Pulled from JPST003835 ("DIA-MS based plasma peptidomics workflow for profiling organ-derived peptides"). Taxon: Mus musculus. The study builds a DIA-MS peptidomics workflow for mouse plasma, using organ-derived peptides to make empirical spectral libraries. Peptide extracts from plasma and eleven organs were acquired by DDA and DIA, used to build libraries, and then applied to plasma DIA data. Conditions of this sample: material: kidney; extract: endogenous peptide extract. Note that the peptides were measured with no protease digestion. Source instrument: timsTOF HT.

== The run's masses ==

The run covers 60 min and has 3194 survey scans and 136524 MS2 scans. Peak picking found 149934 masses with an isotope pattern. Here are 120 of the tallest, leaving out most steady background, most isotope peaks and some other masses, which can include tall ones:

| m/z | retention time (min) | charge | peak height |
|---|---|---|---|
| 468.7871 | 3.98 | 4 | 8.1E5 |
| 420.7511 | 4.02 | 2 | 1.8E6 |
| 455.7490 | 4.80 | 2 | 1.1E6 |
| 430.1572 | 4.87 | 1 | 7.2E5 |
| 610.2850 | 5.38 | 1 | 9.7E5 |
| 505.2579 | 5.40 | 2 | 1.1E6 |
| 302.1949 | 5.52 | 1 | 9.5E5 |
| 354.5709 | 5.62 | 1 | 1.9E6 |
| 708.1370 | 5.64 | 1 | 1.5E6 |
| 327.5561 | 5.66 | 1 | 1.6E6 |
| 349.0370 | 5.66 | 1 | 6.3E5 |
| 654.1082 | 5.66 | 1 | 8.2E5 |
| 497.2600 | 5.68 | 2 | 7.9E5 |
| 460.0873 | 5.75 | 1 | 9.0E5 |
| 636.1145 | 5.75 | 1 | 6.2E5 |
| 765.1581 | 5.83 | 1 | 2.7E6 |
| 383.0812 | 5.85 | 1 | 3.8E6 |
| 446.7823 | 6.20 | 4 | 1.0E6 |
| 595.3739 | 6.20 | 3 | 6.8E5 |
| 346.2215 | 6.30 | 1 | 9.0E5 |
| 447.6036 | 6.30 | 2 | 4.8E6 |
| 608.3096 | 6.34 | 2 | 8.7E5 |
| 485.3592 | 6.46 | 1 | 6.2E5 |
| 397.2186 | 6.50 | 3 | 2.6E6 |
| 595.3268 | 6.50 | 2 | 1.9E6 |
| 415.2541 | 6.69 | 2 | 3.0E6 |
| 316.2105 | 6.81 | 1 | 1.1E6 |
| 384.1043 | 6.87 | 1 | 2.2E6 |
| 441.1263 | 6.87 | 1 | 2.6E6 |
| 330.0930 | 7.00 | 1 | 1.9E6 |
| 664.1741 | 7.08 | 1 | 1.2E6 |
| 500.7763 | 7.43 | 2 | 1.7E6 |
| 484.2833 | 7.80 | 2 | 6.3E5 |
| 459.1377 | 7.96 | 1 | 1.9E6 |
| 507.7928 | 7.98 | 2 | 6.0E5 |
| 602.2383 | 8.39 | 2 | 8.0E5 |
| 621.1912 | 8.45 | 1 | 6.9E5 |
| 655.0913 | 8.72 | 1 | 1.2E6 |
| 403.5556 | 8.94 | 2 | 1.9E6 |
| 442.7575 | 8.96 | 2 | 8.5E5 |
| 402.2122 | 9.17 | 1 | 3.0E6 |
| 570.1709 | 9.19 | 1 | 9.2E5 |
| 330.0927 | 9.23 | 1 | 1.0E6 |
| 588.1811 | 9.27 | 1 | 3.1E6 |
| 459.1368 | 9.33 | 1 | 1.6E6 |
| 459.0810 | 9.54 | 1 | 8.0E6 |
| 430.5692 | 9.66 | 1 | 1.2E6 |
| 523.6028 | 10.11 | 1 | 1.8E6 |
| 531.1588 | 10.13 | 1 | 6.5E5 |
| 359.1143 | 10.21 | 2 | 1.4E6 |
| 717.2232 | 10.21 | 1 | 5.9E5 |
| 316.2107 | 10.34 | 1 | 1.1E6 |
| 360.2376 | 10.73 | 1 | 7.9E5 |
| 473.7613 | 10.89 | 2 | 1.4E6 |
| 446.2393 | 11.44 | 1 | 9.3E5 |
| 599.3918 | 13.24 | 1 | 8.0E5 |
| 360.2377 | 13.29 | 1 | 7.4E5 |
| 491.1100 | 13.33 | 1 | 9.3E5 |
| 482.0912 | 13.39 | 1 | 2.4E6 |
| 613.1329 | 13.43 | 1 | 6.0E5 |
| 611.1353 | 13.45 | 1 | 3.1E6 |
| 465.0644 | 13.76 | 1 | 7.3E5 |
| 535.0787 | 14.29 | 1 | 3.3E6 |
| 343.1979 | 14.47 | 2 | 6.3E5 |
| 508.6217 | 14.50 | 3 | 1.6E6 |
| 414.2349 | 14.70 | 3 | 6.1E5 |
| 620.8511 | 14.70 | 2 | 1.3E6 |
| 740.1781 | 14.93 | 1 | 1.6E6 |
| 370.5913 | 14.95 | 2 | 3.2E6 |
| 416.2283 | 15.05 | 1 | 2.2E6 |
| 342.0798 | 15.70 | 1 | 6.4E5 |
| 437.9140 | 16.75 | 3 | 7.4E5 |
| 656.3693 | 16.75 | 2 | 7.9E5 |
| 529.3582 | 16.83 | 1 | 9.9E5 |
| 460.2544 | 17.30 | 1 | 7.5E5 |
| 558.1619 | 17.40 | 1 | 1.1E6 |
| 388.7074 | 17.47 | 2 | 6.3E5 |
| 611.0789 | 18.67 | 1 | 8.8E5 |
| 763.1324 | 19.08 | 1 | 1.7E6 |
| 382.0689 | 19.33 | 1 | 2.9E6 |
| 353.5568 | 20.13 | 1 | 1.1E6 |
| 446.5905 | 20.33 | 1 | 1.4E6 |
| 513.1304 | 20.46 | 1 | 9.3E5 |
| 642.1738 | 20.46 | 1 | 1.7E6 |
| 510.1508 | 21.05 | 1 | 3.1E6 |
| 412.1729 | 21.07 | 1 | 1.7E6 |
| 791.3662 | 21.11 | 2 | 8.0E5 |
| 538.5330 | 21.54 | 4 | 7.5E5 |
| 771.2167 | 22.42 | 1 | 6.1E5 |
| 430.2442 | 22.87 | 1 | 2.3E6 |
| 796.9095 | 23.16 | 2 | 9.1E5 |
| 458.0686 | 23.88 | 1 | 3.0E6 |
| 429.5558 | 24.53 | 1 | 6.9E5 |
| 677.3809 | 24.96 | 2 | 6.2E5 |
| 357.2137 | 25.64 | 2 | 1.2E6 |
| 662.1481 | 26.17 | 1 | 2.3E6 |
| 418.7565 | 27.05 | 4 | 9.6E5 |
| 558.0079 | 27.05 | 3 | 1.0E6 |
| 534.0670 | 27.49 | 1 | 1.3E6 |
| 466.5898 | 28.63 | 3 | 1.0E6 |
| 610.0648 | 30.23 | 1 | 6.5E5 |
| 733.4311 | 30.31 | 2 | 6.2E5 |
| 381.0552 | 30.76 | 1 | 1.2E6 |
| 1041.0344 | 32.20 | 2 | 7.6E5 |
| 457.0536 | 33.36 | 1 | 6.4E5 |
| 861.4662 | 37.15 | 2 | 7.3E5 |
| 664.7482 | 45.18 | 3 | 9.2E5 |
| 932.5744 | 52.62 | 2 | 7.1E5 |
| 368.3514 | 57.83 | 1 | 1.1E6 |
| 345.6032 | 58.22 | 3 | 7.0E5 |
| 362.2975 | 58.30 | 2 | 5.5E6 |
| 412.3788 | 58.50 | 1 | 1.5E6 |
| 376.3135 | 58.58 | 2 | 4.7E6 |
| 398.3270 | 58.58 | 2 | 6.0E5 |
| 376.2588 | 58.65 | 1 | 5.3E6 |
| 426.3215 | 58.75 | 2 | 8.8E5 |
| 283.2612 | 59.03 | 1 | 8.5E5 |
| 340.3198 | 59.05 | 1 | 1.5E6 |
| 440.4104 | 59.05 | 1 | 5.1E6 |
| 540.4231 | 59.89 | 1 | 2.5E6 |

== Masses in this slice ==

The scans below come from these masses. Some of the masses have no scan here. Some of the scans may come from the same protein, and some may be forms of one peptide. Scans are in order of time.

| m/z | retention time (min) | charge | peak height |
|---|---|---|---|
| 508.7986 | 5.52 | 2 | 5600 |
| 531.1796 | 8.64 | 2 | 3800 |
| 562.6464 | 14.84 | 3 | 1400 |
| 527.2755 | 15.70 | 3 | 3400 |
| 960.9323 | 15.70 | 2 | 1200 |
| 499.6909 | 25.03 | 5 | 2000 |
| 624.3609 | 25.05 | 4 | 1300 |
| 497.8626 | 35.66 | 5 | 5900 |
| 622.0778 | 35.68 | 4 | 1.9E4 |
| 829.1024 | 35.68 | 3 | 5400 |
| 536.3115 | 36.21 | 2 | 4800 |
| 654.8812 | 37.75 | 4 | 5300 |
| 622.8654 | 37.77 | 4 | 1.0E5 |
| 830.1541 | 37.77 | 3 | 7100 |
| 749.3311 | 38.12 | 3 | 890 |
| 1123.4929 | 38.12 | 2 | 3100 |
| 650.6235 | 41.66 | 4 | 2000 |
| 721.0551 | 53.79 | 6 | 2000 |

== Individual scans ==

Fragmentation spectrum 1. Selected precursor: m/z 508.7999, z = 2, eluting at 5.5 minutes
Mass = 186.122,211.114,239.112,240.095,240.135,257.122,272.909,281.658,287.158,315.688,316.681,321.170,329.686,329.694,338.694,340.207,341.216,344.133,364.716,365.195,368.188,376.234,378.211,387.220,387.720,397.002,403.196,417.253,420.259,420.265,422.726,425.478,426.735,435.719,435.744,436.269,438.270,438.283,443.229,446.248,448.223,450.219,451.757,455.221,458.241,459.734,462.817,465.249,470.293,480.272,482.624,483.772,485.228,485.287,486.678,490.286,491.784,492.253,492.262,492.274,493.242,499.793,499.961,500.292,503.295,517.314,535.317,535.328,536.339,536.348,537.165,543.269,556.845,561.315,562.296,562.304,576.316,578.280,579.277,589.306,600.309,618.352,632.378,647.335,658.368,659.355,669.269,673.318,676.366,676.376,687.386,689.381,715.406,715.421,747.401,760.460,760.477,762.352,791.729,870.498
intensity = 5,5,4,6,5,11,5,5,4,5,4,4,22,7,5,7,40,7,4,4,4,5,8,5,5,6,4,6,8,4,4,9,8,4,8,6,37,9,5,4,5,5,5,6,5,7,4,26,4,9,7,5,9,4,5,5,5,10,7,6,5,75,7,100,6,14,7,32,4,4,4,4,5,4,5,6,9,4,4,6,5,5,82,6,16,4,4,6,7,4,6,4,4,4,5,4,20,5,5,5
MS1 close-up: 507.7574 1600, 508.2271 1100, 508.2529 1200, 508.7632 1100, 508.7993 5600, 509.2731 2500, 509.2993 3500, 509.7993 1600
Fragment matches:
y3	341.216
y4	438.270
y5	535.328
y6	632.378
y7	760.477
b2	257.122
b6	676.376
b6^2	338.694
b7^2	387.220
b8	870.498
b8^2	435.744
y4-H2O	420.259
b2-H2O	239.112
b2-NH3	240.095
b3-NH3	368.188
b4-NH3	465.249
b5-H2O	561.315
b5-NH3	562.296
b5-NH3^2	281.658
b6-H2O	658.368
b6-NH3	659.355
b6-H2O^2	329.686
b7-H2O^2	378.211
b8-H2O^2	426.735
precursor-H2O^2	499.793
precursor-NH3^2	500.292
Sequence: QQKPPPPPK
Certainty: 99%
Not ruled out: nothing close
Source protein: ATP-dependent clpX-like chaperone, mitochondrial (Clpx, Q9JHS4)

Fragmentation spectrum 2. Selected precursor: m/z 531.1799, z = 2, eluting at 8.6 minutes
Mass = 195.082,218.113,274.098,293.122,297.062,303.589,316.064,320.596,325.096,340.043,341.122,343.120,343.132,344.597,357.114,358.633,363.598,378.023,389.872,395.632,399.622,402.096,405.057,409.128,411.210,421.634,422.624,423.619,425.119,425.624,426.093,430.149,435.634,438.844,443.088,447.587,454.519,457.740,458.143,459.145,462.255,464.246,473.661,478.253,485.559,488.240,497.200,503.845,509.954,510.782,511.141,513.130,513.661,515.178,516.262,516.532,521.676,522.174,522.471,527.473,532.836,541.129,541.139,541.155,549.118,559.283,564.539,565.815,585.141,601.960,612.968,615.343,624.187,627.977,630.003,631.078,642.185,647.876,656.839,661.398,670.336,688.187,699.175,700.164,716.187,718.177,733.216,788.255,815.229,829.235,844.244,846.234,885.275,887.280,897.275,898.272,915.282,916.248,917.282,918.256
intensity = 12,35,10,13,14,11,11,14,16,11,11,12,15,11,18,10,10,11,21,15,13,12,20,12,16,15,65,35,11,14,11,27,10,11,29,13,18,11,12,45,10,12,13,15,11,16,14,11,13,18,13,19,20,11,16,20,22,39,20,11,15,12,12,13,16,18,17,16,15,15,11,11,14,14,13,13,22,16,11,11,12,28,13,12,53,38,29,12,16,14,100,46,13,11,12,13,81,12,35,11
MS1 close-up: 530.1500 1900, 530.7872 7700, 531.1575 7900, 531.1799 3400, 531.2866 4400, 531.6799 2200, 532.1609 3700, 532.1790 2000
Fragment matches:
y3	218.113
b4	409.128
b9	844.244
precursor-H2O^2	522.174
Sequence: MSSCGACTCGAA
Certainty: 60%
Not ruled out: none of these - 40%
Source protein: ATP-dependent clpX-like chaperone, mitochondrial (Clpx, Q9JHS4), if the peptide is right

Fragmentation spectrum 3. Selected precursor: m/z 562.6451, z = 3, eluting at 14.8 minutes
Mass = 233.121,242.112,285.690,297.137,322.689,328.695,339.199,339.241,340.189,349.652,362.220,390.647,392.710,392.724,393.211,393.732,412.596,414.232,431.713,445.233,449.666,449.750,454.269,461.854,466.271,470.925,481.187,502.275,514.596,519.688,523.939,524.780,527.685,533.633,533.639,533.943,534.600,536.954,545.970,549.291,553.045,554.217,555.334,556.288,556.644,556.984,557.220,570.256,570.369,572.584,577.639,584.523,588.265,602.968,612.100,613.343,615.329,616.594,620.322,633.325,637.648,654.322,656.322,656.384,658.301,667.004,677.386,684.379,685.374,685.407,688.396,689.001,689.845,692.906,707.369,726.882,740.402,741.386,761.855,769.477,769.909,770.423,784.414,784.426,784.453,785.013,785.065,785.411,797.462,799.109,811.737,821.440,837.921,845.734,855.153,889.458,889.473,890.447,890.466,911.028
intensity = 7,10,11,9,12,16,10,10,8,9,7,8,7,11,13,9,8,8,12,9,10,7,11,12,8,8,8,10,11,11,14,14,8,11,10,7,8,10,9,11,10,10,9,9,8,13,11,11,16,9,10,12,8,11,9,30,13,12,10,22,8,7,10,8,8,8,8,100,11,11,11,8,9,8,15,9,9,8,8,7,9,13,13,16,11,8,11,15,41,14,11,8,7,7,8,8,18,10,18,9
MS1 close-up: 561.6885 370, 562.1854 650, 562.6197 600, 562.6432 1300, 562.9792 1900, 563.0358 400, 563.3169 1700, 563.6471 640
Fragment matches:
y5	549.291
y6	677.386
y6^2	339.199
y8	889.458
y8^2	445.233
b6	613.343
b7	684.379
b8	797.462
b14^2	726.882
y15-H2O^2	770.423
a7	656.384
precursor-H2O^3	556.644
LPDK internal	454.269
PDKLSD internal	656.322
precursor-H2O^3+i	556.984
Sequence: QRLAGSALPDKLSDKS
Certainty: 90%
Not ruled out: nothing close
Source protein: Rho guanine nucleotide exchange factor 12 (Arhgef12, Q8R4H2)

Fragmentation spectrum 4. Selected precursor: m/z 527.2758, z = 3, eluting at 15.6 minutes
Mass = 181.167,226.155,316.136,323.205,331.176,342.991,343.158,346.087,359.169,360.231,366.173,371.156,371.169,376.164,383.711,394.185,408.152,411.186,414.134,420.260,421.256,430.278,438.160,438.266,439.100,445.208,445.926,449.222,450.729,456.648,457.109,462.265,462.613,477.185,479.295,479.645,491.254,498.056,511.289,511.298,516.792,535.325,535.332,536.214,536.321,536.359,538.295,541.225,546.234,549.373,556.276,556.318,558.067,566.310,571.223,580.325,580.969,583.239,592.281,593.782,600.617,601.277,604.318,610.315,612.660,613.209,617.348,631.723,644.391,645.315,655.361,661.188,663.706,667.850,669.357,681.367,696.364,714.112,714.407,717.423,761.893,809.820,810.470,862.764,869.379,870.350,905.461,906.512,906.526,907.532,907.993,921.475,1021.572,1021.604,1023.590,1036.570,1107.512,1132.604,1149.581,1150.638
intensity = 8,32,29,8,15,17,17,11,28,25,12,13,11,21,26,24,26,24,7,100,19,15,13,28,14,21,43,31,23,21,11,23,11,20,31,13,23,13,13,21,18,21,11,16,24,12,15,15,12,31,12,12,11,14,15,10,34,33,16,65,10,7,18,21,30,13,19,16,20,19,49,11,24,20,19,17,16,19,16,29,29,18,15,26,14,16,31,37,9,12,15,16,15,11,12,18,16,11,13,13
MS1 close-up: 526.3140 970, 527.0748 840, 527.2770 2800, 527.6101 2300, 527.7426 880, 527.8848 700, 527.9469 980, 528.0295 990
Fragment matches:
y4	438.266
y5	535.325
y7	810.470
y10	1021.572
y10^2	511.298
y11	1150.638
y13^2	667.850
y14^2	696.364
b4	343.158
y2-H2O	226.155
y3-H2O	323.205
y4-H2O	420.260
y11-H2O	1132.604
y12-H2O^2	610.315
b6-H2O	541.225
Sequence: STGPSEPGGFKPPPKP
Certainty: 90%
Not ruled out: nothing close
Source protein: Large ribosomal subunit protein bL19m (Mrpl19, Q9D338)

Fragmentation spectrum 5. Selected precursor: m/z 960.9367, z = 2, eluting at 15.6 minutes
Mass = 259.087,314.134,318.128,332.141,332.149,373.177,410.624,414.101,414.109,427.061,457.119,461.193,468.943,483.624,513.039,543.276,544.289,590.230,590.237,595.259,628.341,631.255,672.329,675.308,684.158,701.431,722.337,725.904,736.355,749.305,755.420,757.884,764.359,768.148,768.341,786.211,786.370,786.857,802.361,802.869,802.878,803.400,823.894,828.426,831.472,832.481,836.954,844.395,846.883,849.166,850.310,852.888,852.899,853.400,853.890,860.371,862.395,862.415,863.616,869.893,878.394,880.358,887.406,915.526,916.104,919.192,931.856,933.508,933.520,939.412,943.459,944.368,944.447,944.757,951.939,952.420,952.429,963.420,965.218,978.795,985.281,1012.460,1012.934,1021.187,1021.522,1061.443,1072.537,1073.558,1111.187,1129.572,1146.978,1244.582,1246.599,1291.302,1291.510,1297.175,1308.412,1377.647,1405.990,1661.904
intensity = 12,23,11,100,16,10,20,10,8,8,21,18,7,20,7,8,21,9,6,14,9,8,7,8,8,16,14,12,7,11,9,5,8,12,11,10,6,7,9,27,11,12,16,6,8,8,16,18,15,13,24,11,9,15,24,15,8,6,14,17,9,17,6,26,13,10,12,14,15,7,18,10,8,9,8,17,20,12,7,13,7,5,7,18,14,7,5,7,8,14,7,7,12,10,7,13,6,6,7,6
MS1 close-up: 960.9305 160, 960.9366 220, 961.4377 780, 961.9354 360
Fragment matches:
y3	332.149
y4	461.193
y5	590.230
y10	1061.443
y15^2	802.361
y16^2	852.899
b3	318.128
b5	543.276
b6	672.329
b10	1072.537
b11	1129.572
b12	1244.582
b17^2	887.406
y3-H2O	314.134
y9-H2O	944.368
y16-NH3^2	844.395
b14-NH3^2	722.337
b15-H2O^2	786.370
b15-NH3^2	786.857
b17-H2O^2	878.394
precursor-H2O^2	951.939
precursor-NH3^2	952.420
y16^2+i	853.400
Sequence: SETPKESTVLGDSEEPSE
Certainty: 99%
Not ruled out: nothing close
Source protein: Rab proteins geranylgeranyltransferase component A 1 (Chm, Q9QXG2)

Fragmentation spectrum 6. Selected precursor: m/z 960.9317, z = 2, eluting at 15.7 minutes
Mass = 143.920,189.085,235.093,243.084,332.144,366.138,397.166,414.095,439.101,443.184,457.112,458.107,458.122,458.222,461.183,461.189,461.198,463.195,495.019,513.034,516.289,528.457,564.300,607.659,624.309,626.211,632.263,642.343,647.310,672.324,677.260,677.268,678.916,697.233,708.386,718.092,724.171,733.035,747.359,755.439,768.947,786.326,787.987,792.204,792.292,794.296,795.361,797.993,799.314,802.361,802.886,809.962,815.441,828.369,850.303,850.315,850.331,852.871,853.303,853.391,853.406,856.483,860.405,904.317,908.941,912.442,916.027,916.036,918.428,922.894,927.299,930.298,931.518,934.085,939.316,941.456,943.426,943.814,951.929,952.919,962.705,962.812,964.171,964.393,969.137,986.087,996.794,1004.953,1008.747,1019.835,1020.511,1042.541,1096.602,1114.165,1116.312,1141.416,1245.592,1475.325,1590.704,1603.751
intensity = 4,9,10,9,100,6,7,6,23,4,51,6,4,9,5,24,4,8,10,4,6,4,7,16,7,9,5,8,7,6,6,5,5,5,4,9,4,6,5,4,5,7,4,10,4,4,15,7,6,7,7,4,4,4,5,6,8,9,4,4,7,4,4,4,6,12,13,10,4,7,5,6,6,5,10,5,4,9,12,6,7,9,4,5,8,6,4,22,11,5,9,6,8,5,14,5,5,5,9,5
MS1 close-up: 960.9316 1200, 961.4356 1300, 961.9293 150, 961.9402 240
The same precursor as scan 5 and at about the same time. The peaks in common include that scan's b6, y3, y4 and y15^2.
Fragment matches:
y2	235.093
y3	332.144
y4	461.189
y6	677.260
y7	792.292
y15	1603.751
y15^2	802.361
b6	672.324
b8	860.405
b15^2	795.361
y4-H2O	443.184
b4-H2O	397.166
b9-H2O	941.456
a2	189.085
precursor-H2O^2	951.929
PKESTV internal	642.343
Sequence: SETPKESTVLGDSEEPSE
Certainty: 90%
Not ruled out: nothing close
Source protein: Rab proteins geranylgeranyltransferase component A 1 (Chm, Q9QXG2)

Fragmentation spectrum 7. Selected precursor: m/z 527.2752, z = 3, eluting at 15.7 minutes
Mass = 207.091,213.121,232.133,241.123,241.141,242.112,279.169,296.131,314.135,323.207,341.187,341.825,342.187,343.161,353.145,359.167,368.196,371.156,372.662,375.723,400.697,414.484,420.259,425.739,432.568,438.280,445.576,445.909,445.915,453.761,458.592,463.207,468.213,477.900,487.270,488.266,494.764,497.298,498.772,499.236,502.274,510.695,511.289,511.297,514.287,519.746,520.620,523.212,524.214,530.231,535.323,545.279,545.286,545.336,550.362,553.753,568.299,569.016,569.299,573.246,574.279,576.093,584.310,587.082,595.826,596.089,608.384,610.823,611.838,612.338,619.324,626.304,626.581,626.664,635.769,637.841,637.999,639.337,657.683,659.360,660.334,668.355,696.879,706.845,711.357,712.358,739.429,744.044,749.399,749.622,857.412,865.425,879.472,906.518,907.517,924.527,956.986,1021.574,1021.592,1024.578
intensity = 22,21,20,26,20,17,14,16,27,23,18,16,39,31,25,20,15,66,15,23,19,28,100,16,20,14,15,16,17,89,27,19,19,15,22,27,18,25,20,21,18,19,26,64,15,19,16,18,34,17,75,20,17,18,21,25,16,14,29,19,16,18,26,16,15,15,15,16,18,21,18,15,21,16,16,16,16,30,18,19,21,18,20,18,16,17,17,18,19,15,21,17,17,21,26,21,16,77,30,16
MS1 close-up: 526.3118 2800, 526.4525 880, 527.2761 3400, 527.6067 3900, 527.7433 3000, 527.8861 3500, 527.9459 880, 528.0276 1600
The same precursor as scan 4 and at about the same time. Recurring here: scan 4's b4, y5, y10 and y10^2.
Fragment matches:
y5	535.323
y9	924.527
y10	1021.574
y10^2	511.297
y12^2	619.324
y13^3	445.576
b4	343.161
y3-H2O	323.207
y4-H2O	420.259
y8-NH3^2	425.739
y9-NH3	907.517
y12-NH3^2	610.823
y13^3+i	445.909
Sequence: STGPSEPGGFKPPPKP
Certainty: 90%
Not ruled out: nothing close
Source protein: Large ribosomal subunit protein bL19m (Mrpl19, Q9D338)

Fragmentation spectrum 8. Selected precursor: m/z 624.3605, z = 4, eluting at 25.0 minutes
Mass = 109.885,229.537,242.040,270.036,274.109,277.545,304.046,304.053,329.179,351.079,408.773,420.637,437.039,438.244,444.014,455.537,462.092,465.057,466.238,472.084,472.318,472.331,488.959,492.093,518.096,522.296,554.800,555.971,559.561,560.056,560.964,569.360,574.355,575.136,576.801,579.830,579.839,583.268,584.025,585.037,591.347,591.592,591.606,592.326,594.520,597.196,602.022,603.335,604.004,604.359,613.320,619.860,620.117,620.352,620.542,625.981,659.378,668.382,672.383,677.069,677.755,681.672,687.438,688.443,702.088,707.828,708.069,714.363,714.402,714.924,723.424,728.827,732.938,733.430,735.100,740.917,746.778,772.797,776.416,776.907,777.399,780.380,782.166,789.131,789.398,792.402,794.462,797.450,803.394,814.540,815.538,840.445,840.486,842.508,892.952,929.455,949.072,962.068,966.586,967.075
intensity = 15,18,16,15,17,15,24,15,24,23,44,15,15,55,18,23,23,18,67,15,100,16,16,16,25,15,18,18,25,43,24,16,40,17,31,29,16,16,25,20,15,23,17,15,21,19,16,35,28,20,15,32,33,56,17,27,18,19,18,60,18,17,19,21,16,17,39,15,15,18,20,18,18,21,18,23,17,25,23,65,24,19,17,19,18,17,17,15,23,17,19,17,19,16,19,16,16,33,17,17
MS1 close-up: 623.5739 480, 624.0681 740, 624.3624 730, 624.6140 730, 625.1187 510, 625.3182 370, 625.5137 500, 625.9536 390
Fragment matches:
y5	574.355
y6	687.438
y7	815.538
y8^2	472.318
y12^2	732.938
y12^3	488.959
y14^3	569.360
y16^2	966.586
y17^3	677.069
y20^3	789.131
b3	329.179
b4	466.238
b7	789.398
b10^2	579.839
b13^2	776.416
b14^2	840.445
b15^3	603.335
a4	438.244
precursor-H2O^4	619.860
Sequence: (+42.01)-SKAHPPELKKFMDKKLSLKLN
Certainty: 99%
Not ruled out: nothing close
Source protein: Small nuclear ribonucleoprotein G (Snrpg, P62309)

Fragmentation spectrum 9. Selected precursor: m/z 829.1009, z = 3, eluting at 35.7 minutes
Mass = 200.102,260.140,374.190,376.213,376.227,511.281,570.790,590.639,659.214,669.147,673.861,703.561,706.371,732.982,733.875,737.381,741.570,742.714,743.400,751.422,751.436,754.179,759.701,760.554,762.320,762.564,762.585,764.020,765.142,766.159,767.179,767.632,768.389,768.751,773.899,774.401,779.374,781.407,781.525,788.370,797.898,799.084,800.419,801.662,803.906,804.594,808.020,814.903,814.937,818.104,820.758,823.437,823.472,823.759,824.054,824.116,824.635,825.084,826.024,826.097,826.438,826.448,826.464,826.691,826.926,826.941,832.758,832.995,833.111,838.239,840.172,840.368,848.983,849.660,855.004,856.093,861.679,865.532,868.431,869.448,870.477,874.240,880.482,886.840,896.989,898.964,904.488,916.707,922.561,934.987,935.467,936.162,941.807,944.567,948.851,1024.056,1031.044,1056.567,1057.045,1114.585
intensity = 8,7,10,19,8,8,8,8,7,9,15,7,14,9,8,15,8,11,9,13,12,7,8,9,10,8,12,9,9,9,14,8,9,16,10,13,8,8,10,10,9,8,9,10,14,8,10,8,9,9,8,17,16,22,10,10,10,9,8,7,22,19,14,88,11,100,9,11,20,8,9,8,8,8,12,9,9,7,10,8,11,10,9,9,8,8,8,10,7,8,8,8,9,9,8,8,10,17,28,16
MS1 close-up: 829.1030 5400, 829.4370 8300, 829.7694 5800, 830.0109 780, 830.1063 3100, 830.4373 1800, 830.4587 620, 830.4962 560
Fragment matches:
y6	751.422
y6^2	376.213
y9^2	511.281
y12^2	673.861
y14^2	773.899
y16^2	898.964
y19^2	1056.567
y20^3	742.714
b2	260.140
b3	374.190
b14^2	768.389
b15^2	803.906
precursor-NH3^3	823.437
y14^2+i	774.401
Sequence: MKNPFAHLAEPLDAAQPGKRFF
Certainty: 90%
Not ruled out: nothing close
Source protein: Cytoplasmic aconitate hydratase (Aco1, P28271)

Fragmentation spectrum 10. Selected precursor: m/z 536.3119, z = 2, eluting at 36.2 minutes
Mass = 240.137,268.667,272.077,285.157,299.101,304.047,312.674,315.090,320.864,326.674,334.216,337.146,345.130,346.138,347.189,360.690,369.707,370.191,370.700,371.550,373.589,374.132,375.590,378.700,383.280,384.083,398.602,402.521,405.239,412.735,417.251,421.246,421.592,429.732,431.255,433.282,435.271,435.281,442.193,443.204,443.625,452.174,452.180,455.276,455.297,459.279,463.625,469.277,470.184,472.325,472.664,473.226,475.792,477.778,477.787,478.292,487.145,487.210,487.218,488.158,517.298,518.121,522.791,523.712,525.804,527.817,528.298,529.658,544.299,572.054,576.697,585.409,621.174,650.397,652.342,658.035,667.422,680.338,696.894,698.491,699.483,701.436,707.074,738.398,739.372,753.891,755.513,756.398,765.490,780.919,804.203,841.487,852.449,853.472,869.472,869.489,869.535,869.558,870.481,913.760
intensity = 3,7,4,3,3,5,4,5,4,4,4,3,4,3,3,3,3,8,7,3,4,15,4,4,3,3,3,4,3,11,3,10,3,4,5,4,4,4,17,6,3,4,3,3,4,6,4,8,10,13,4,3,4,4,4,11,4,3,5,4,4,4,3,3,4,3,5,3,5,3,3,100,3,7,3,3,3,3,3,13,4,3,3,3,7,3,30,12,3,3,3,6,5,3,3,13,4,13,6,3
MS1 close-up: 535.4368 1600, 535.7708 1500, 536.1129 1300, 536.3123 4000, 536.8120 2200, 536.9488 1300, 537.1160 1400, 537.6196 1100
Fragment matches:
y4	472.325
y5	585.409
y6	698.491
y7	755.513
y8	869.558
y8^2	435.281
b4	374.132
b5	487.218
b7	756.398
b7^2	378.700
b8	869.489
y4-NH3	455.297
b3-H2O	299.101
b5-NH3	470.184
b7-H2O	738.398
b7-NH3	739.372
b7-NH3^2	370.191
b8-NH3	852.449
a4	346.138
a8	841.487
NGI internal	285.157
IIR internal	383.280
Sequence: SDNGIIRLLA
Certainty: 99%
Not ruled out: nothing close
Source protein: WD repeat-containing protein 81 (Wdr81, Q5ND34)

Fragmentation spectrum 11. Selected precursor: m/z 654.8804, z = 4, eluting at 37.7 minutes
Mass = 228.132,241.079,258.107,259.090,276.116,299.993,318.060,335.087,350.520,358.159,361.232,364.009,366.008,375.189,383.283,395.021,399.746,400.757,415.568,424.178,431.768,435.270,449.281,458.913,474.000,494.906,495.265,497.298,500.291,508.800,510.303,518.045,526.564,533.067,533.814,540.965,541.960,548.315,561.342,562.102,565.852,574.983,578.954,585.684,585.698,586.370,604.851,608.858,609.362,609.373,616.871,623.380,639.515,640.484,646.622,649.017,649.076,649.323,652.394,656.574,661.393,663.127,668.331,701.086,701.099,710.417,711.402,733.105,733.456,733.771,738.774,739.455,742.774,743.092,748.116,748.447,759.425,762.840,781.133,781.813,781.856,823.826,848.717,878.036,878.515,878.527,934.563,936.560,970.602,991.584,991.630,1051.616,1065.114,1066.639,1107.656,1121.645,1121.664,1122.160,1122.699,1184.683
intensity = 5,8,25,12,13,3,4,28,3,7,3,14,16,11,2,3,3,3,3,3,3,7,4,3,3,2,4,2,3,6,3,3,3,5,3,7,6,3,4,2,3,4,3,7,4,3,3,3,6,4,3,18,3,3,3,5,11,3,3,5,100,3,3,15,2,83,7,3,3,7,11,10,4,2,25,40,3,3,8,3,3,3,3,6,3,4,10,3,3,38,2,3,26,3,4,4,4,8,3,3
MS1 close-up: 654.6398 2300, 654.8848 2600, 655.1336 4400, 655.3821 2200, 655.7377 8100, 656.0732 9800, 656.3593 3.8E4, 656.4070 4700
Fragment matches:
y2	276.116
y3	375.189
b7^2	399.746
b8^2	435.270
b9^2	508.800
b11^2	608.858
b16^2	878.036
b16^3	585.684
b17^2	934.563
b17^3	623.380
b18^2	991.584
b18^3	661.393
b19^2	1065.114
b19^3	710.417
b20^2	1121.664
b20^3	748.116
b21^3	781.133
b22^3	823.826
y2-H2O	258.107
y2-NH3	259.090
y3-NH3	358.159
b6-H2O	652.394
b9-NH3^2	500.291
IN internal	228.132
b20^3+i	748.447
b20^2+i	1122.160
Sequence: QGRSIKKAFLSPRTALINFLVQE
Certainty: 99%
Not ruled out: nothing close
Source protein: Probable leucine--tRNA ligase, mitochondrial (Lars2, Q8VDC0)

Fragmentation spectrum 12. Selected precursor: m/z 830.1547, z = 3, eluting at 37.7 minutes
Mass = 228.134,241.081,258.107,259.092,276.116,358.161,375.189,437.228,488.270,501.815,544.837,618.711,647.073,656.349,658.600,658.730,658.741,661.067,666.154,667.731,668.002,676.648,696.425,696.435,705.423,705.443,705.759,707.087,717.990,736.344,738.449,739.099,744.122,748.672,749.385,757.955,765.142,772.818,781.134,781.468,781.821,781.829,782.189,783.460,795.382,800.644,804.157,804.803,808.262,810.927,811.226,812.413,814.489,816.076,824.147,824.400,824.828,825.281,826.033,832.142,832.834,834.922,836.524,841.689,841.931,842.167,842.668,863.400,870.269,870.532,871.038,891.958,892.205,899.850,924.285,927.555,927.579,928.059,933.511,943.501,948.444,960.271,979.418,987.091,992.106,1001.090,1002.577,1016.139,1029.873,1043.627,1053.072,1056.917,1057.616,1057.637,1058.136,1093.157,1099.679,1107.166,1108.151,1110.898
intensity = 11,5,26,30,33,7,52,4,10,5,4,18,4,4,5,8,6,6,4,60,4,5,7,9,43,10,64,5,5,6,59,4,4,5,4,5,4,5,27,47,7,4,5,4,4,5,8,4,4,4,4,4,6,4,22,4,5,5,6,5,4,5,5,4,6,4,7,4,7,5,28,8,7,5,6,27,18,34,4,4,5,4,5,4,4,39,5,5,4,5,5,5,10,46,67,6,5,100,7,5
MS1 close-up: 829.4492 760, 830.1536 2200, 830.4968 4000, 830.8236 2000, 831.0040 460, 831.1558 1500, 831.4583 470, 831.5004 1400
Relative to scan 11, this peptide measures about 128.05 Da lighter. The peaks in common include scan 11's y2 and y3. Moved by the same mass, divided by the ion's charge: that scan's b11^2 to 544.837 (b10^2 here), b17^2 to 870.532 (b16^2 here), b18^2 to 927.555 (b17^2 here), b19^2 to 1001.090 (b18^2 here), b20^2 to 1057.637 (b19^2 here).
Fragment matches:
y2	276.116
y3	375.189
y4	488.270
y6	749.385
b10^2	544.837
b16^2	870.532
b17^2	927.555
b18^2	1001.090
b19^2	1057.637
b20^2	1107.166
y2-H2O	258.107
y2-NH3	259.092
y3-NH3	358.161
b18-H2O^2	992.106
precursor-H2O^3	824.147
b17^2+i	928.059
b19^2+i	1058.136
Sequence: GRSIKKAFLSPRTALINFLVQE
Certainty: 90%
Not ruled out: nothing close
Source protein: Probable leucine--tRNA ligase, mitochondrial (Lars2, Q8VDC0)

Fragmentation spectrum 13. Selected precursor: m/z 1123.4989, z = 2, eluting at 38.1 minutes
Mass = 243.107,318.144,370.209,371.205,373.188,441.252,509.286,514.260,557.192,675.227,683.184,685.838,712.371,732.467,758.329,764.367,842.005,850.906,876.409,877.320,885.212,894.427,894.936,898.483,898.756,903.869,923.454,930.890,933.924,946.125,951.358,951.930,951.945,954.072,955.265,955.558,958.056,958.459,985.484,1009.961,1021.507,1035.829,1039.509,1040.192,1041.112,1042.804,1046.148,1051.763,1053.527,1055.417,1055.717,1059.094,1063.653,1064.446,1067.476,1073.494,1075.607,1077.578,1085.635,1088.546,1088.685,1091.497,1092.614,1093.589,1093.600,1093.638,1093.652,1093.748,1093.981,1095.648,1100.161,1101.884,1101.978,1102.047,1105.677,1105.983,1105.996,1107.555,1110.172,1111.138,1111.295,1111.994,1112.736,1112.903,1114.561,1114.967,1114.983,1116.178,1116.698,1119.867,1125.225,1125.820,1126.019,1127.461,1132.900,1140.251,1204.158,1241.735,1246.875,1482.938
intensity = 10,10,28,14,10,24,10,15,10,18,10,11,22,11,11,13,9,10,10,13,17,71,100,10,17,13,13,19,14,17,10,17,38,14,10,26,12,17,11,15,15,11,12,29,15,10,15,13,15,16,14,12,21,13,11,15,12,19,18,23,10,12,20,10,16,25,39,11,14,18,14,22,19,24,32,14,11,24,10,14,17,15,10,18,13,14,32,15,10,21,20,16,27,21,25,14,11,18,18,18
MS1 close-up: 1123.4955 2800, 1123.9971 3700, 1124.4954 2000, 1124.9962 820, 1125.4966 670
Fragment matches:
y3	370.209
y4	441.252
y14^2	764.367
y16^2	894.427
y17^2	951.945
b8	877.320
precursor-NH3^2	1114.983
y16^2+i	894.936
Sequence: (+42.01)-ADDDPYGTGQMFHLNTALTH
Certainty: 90%
Not ruled out: nothing close
Source protein: Nuclear factor NF-kappa-B p105 subunit (Nfkb1, P25799)

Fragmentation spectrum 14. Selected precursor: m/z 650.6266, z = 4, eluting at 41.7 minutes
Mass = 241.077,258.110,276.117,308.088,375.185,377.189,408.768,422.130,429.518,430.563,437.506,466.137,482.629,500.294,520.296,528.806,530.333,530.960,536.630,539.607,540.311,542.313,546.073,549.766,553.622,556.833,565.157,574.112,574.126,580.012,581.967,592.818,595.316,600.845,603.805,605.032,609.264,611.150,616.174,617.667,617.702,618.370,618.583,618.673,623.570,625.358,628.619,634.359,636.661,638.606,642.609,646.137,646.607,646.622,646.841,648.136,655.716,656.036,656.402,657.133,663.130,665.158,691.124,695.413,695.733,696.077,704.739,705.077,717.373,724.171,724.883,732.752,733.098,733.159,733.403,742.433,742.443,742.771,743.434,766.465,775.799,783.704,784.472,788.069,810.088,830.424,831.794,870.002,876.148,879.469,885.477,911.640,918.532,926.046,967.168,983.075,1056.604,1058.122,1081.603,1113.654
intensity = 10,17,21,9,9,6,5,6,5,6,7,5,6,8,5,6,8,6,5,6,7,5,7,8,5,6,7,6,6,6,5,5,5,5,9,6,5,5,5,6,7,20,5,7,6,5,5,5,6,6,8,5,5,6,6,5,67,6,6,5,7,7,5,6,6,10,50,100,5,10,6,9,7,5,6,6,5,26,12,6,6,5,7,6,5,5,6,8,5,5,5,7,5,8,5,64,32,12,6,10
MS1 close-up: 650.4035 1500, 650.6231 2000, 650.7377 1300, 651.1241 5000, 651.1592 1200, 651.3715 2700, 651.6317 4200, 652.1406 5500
Compared with scan 11, this peptide measures about 17.02 Da lighter. Shared peaks include scan 11's y2 and y3. Moved by the same mass, divided by the ion's charge: scan 11's b9^2 to 500.294, b16^3 to 580.012, b17^2 to 926.046, b17^3 to 617.702, b18^2 to 983.075.
Fragment matches:
y2	276.117
y3	375.185
b9^2	500.294
b10^2	556.833
b15^3	542.313
b16^3	580.012
b17^2	926.046
b17^3	617.702
b18^2	983.075
b18^3	655.716
b19^2	1056.604
b19^3	704.739
b20^3	742.433
y2-H2O	258.110
b19^3+i	705.077
Sequence: (-17.03)-QGRSIKKAFLSPRTALINFLVQE
Certainty: 90%
Not ruled out: nothing close
Source protein: Probable leucine--tRNA ligase, mitochondrial (Lars2, Q8VDC0)

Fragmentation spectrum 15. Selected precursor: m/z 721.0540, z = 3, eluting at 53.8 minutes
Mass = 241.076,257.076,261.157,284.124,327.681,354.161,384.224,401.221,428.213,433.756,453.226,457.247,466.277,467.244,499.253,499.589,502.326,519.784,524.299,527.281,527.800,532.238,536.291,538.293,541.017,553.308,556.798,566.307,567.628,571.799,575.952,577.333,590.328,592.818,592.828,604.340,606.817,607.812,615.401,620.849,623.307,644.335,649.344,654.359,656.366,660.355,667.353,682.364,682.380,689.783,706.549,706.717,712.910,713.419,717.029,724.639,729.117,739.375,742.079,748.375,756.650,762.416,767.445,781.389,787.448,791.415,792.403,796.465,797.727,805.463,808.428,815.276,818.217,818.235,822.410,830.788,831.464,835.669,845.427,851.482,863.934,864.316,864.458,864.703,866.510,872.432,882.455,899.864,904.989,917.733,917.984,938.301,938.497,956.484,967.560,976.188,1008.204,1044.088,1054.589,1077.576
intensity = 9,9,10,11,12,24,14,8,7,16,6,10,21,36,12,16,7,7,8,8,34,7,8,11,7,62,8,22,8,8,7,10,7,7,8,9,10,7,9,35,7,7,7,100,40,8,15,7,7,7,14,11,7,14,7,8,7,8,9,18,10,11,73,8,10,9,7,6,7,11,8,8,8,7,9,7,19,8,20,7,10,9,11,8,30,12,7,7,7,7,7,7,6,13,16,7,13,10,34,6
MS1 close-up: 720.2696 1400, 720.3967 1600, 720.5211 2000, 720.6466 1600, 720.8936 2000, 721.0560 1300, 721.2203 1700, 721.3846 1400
Fragment matches:
y5	654.359
y6	767.445
y9	1054.589
b7-H2O	845.427
Sequence: LWFM(+15.99)LVGFPISSLYPYLV
Certainty: 30%
Not ruled out: none of these - 70%
Source protein: Taste receptor type 2 member 109 (Tas2r109, Q7M707), if the peptide is right

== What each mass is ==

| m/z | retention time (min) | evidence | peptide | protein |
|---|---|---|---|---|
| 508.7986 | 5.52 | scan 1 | QQKPPPPPK | Clpx |
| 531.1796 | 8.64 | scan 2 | MSSCGACTCGAA (uncertain) | Clpx, if the peptide is right |
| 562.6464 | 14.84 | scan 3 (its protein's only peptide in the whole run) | QRLAGSALPDKLSDKS | Arhgef12 (rests on one peptide) |
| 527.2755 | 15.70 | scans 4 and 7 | STGPSEPGGFKPPPKP | Mrpl19 |
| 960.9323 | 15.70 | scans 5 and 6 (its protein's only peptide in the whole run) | SETPKESTVLGDSEEPSE | Chm (rests on one peptide) |
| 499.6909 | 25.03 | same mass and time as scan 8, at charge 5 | (+42.01)-SKAHPPELKKFMDKKLSLKLN | Snrpg |
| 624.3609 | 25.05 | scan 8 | (+42.01)-SKAHPPELKKFMDKKLSLKLN | Snrpg |
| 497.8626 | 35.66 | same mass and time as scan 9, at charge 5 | MKNPFAHLAEPLDAAQPGKRFF | Aco1 |
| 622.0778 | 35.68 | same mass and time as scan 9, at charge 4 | MKNPFAHLAEPLDAAQPGKRFF | Aco1 |
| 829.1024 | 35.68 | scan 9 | MKNPFAHLAEPLDAAQPGKRFF | Aco1 |
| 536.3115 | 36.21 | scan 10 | SDNGIIRLLA | Wdr81 |
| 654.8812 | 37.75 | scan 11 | QGRSIKKAFLSPRTALINFLVQE | Lars2 |
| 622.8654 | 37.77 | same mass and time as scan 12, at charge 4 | GRSIKKAFLSPRTALINFLVQE | Lars2 |
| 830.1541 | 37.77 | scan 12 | GRSIKKAFLSPRTALINFLVQE | Lars2 |
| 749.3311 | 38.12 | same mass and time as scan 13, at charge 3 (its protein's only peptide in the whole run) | (+42.01)-ADDDPYGTGQMFHLNTALTH | Nfkb1 (rests on one peptide) |
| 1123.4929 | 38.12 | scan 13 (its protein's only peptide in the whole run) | (+42.01)-ADDDPYGTGQMFHLNTALTH | Nfkb1 (rests on one peptide) |
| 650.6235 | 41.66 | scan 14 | (-17.03)-QGRSIKKAFLSPRTALINFLVQE | Lars2 |
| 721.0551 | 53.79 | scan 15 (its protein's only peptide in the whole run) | LWFM(+15.99)LVGFPISSLYPYLV (only a guess) | Tas2r109, if the peptide is right (rests on one peptide) |

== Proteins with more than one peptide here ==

- Scans 11, 12 and 14: 2 peptides of Probable leucine--tRNA ligase, mitochondrial (Lars2, Q8VDC0). These scans cover residues 880-902 of its 902 residues.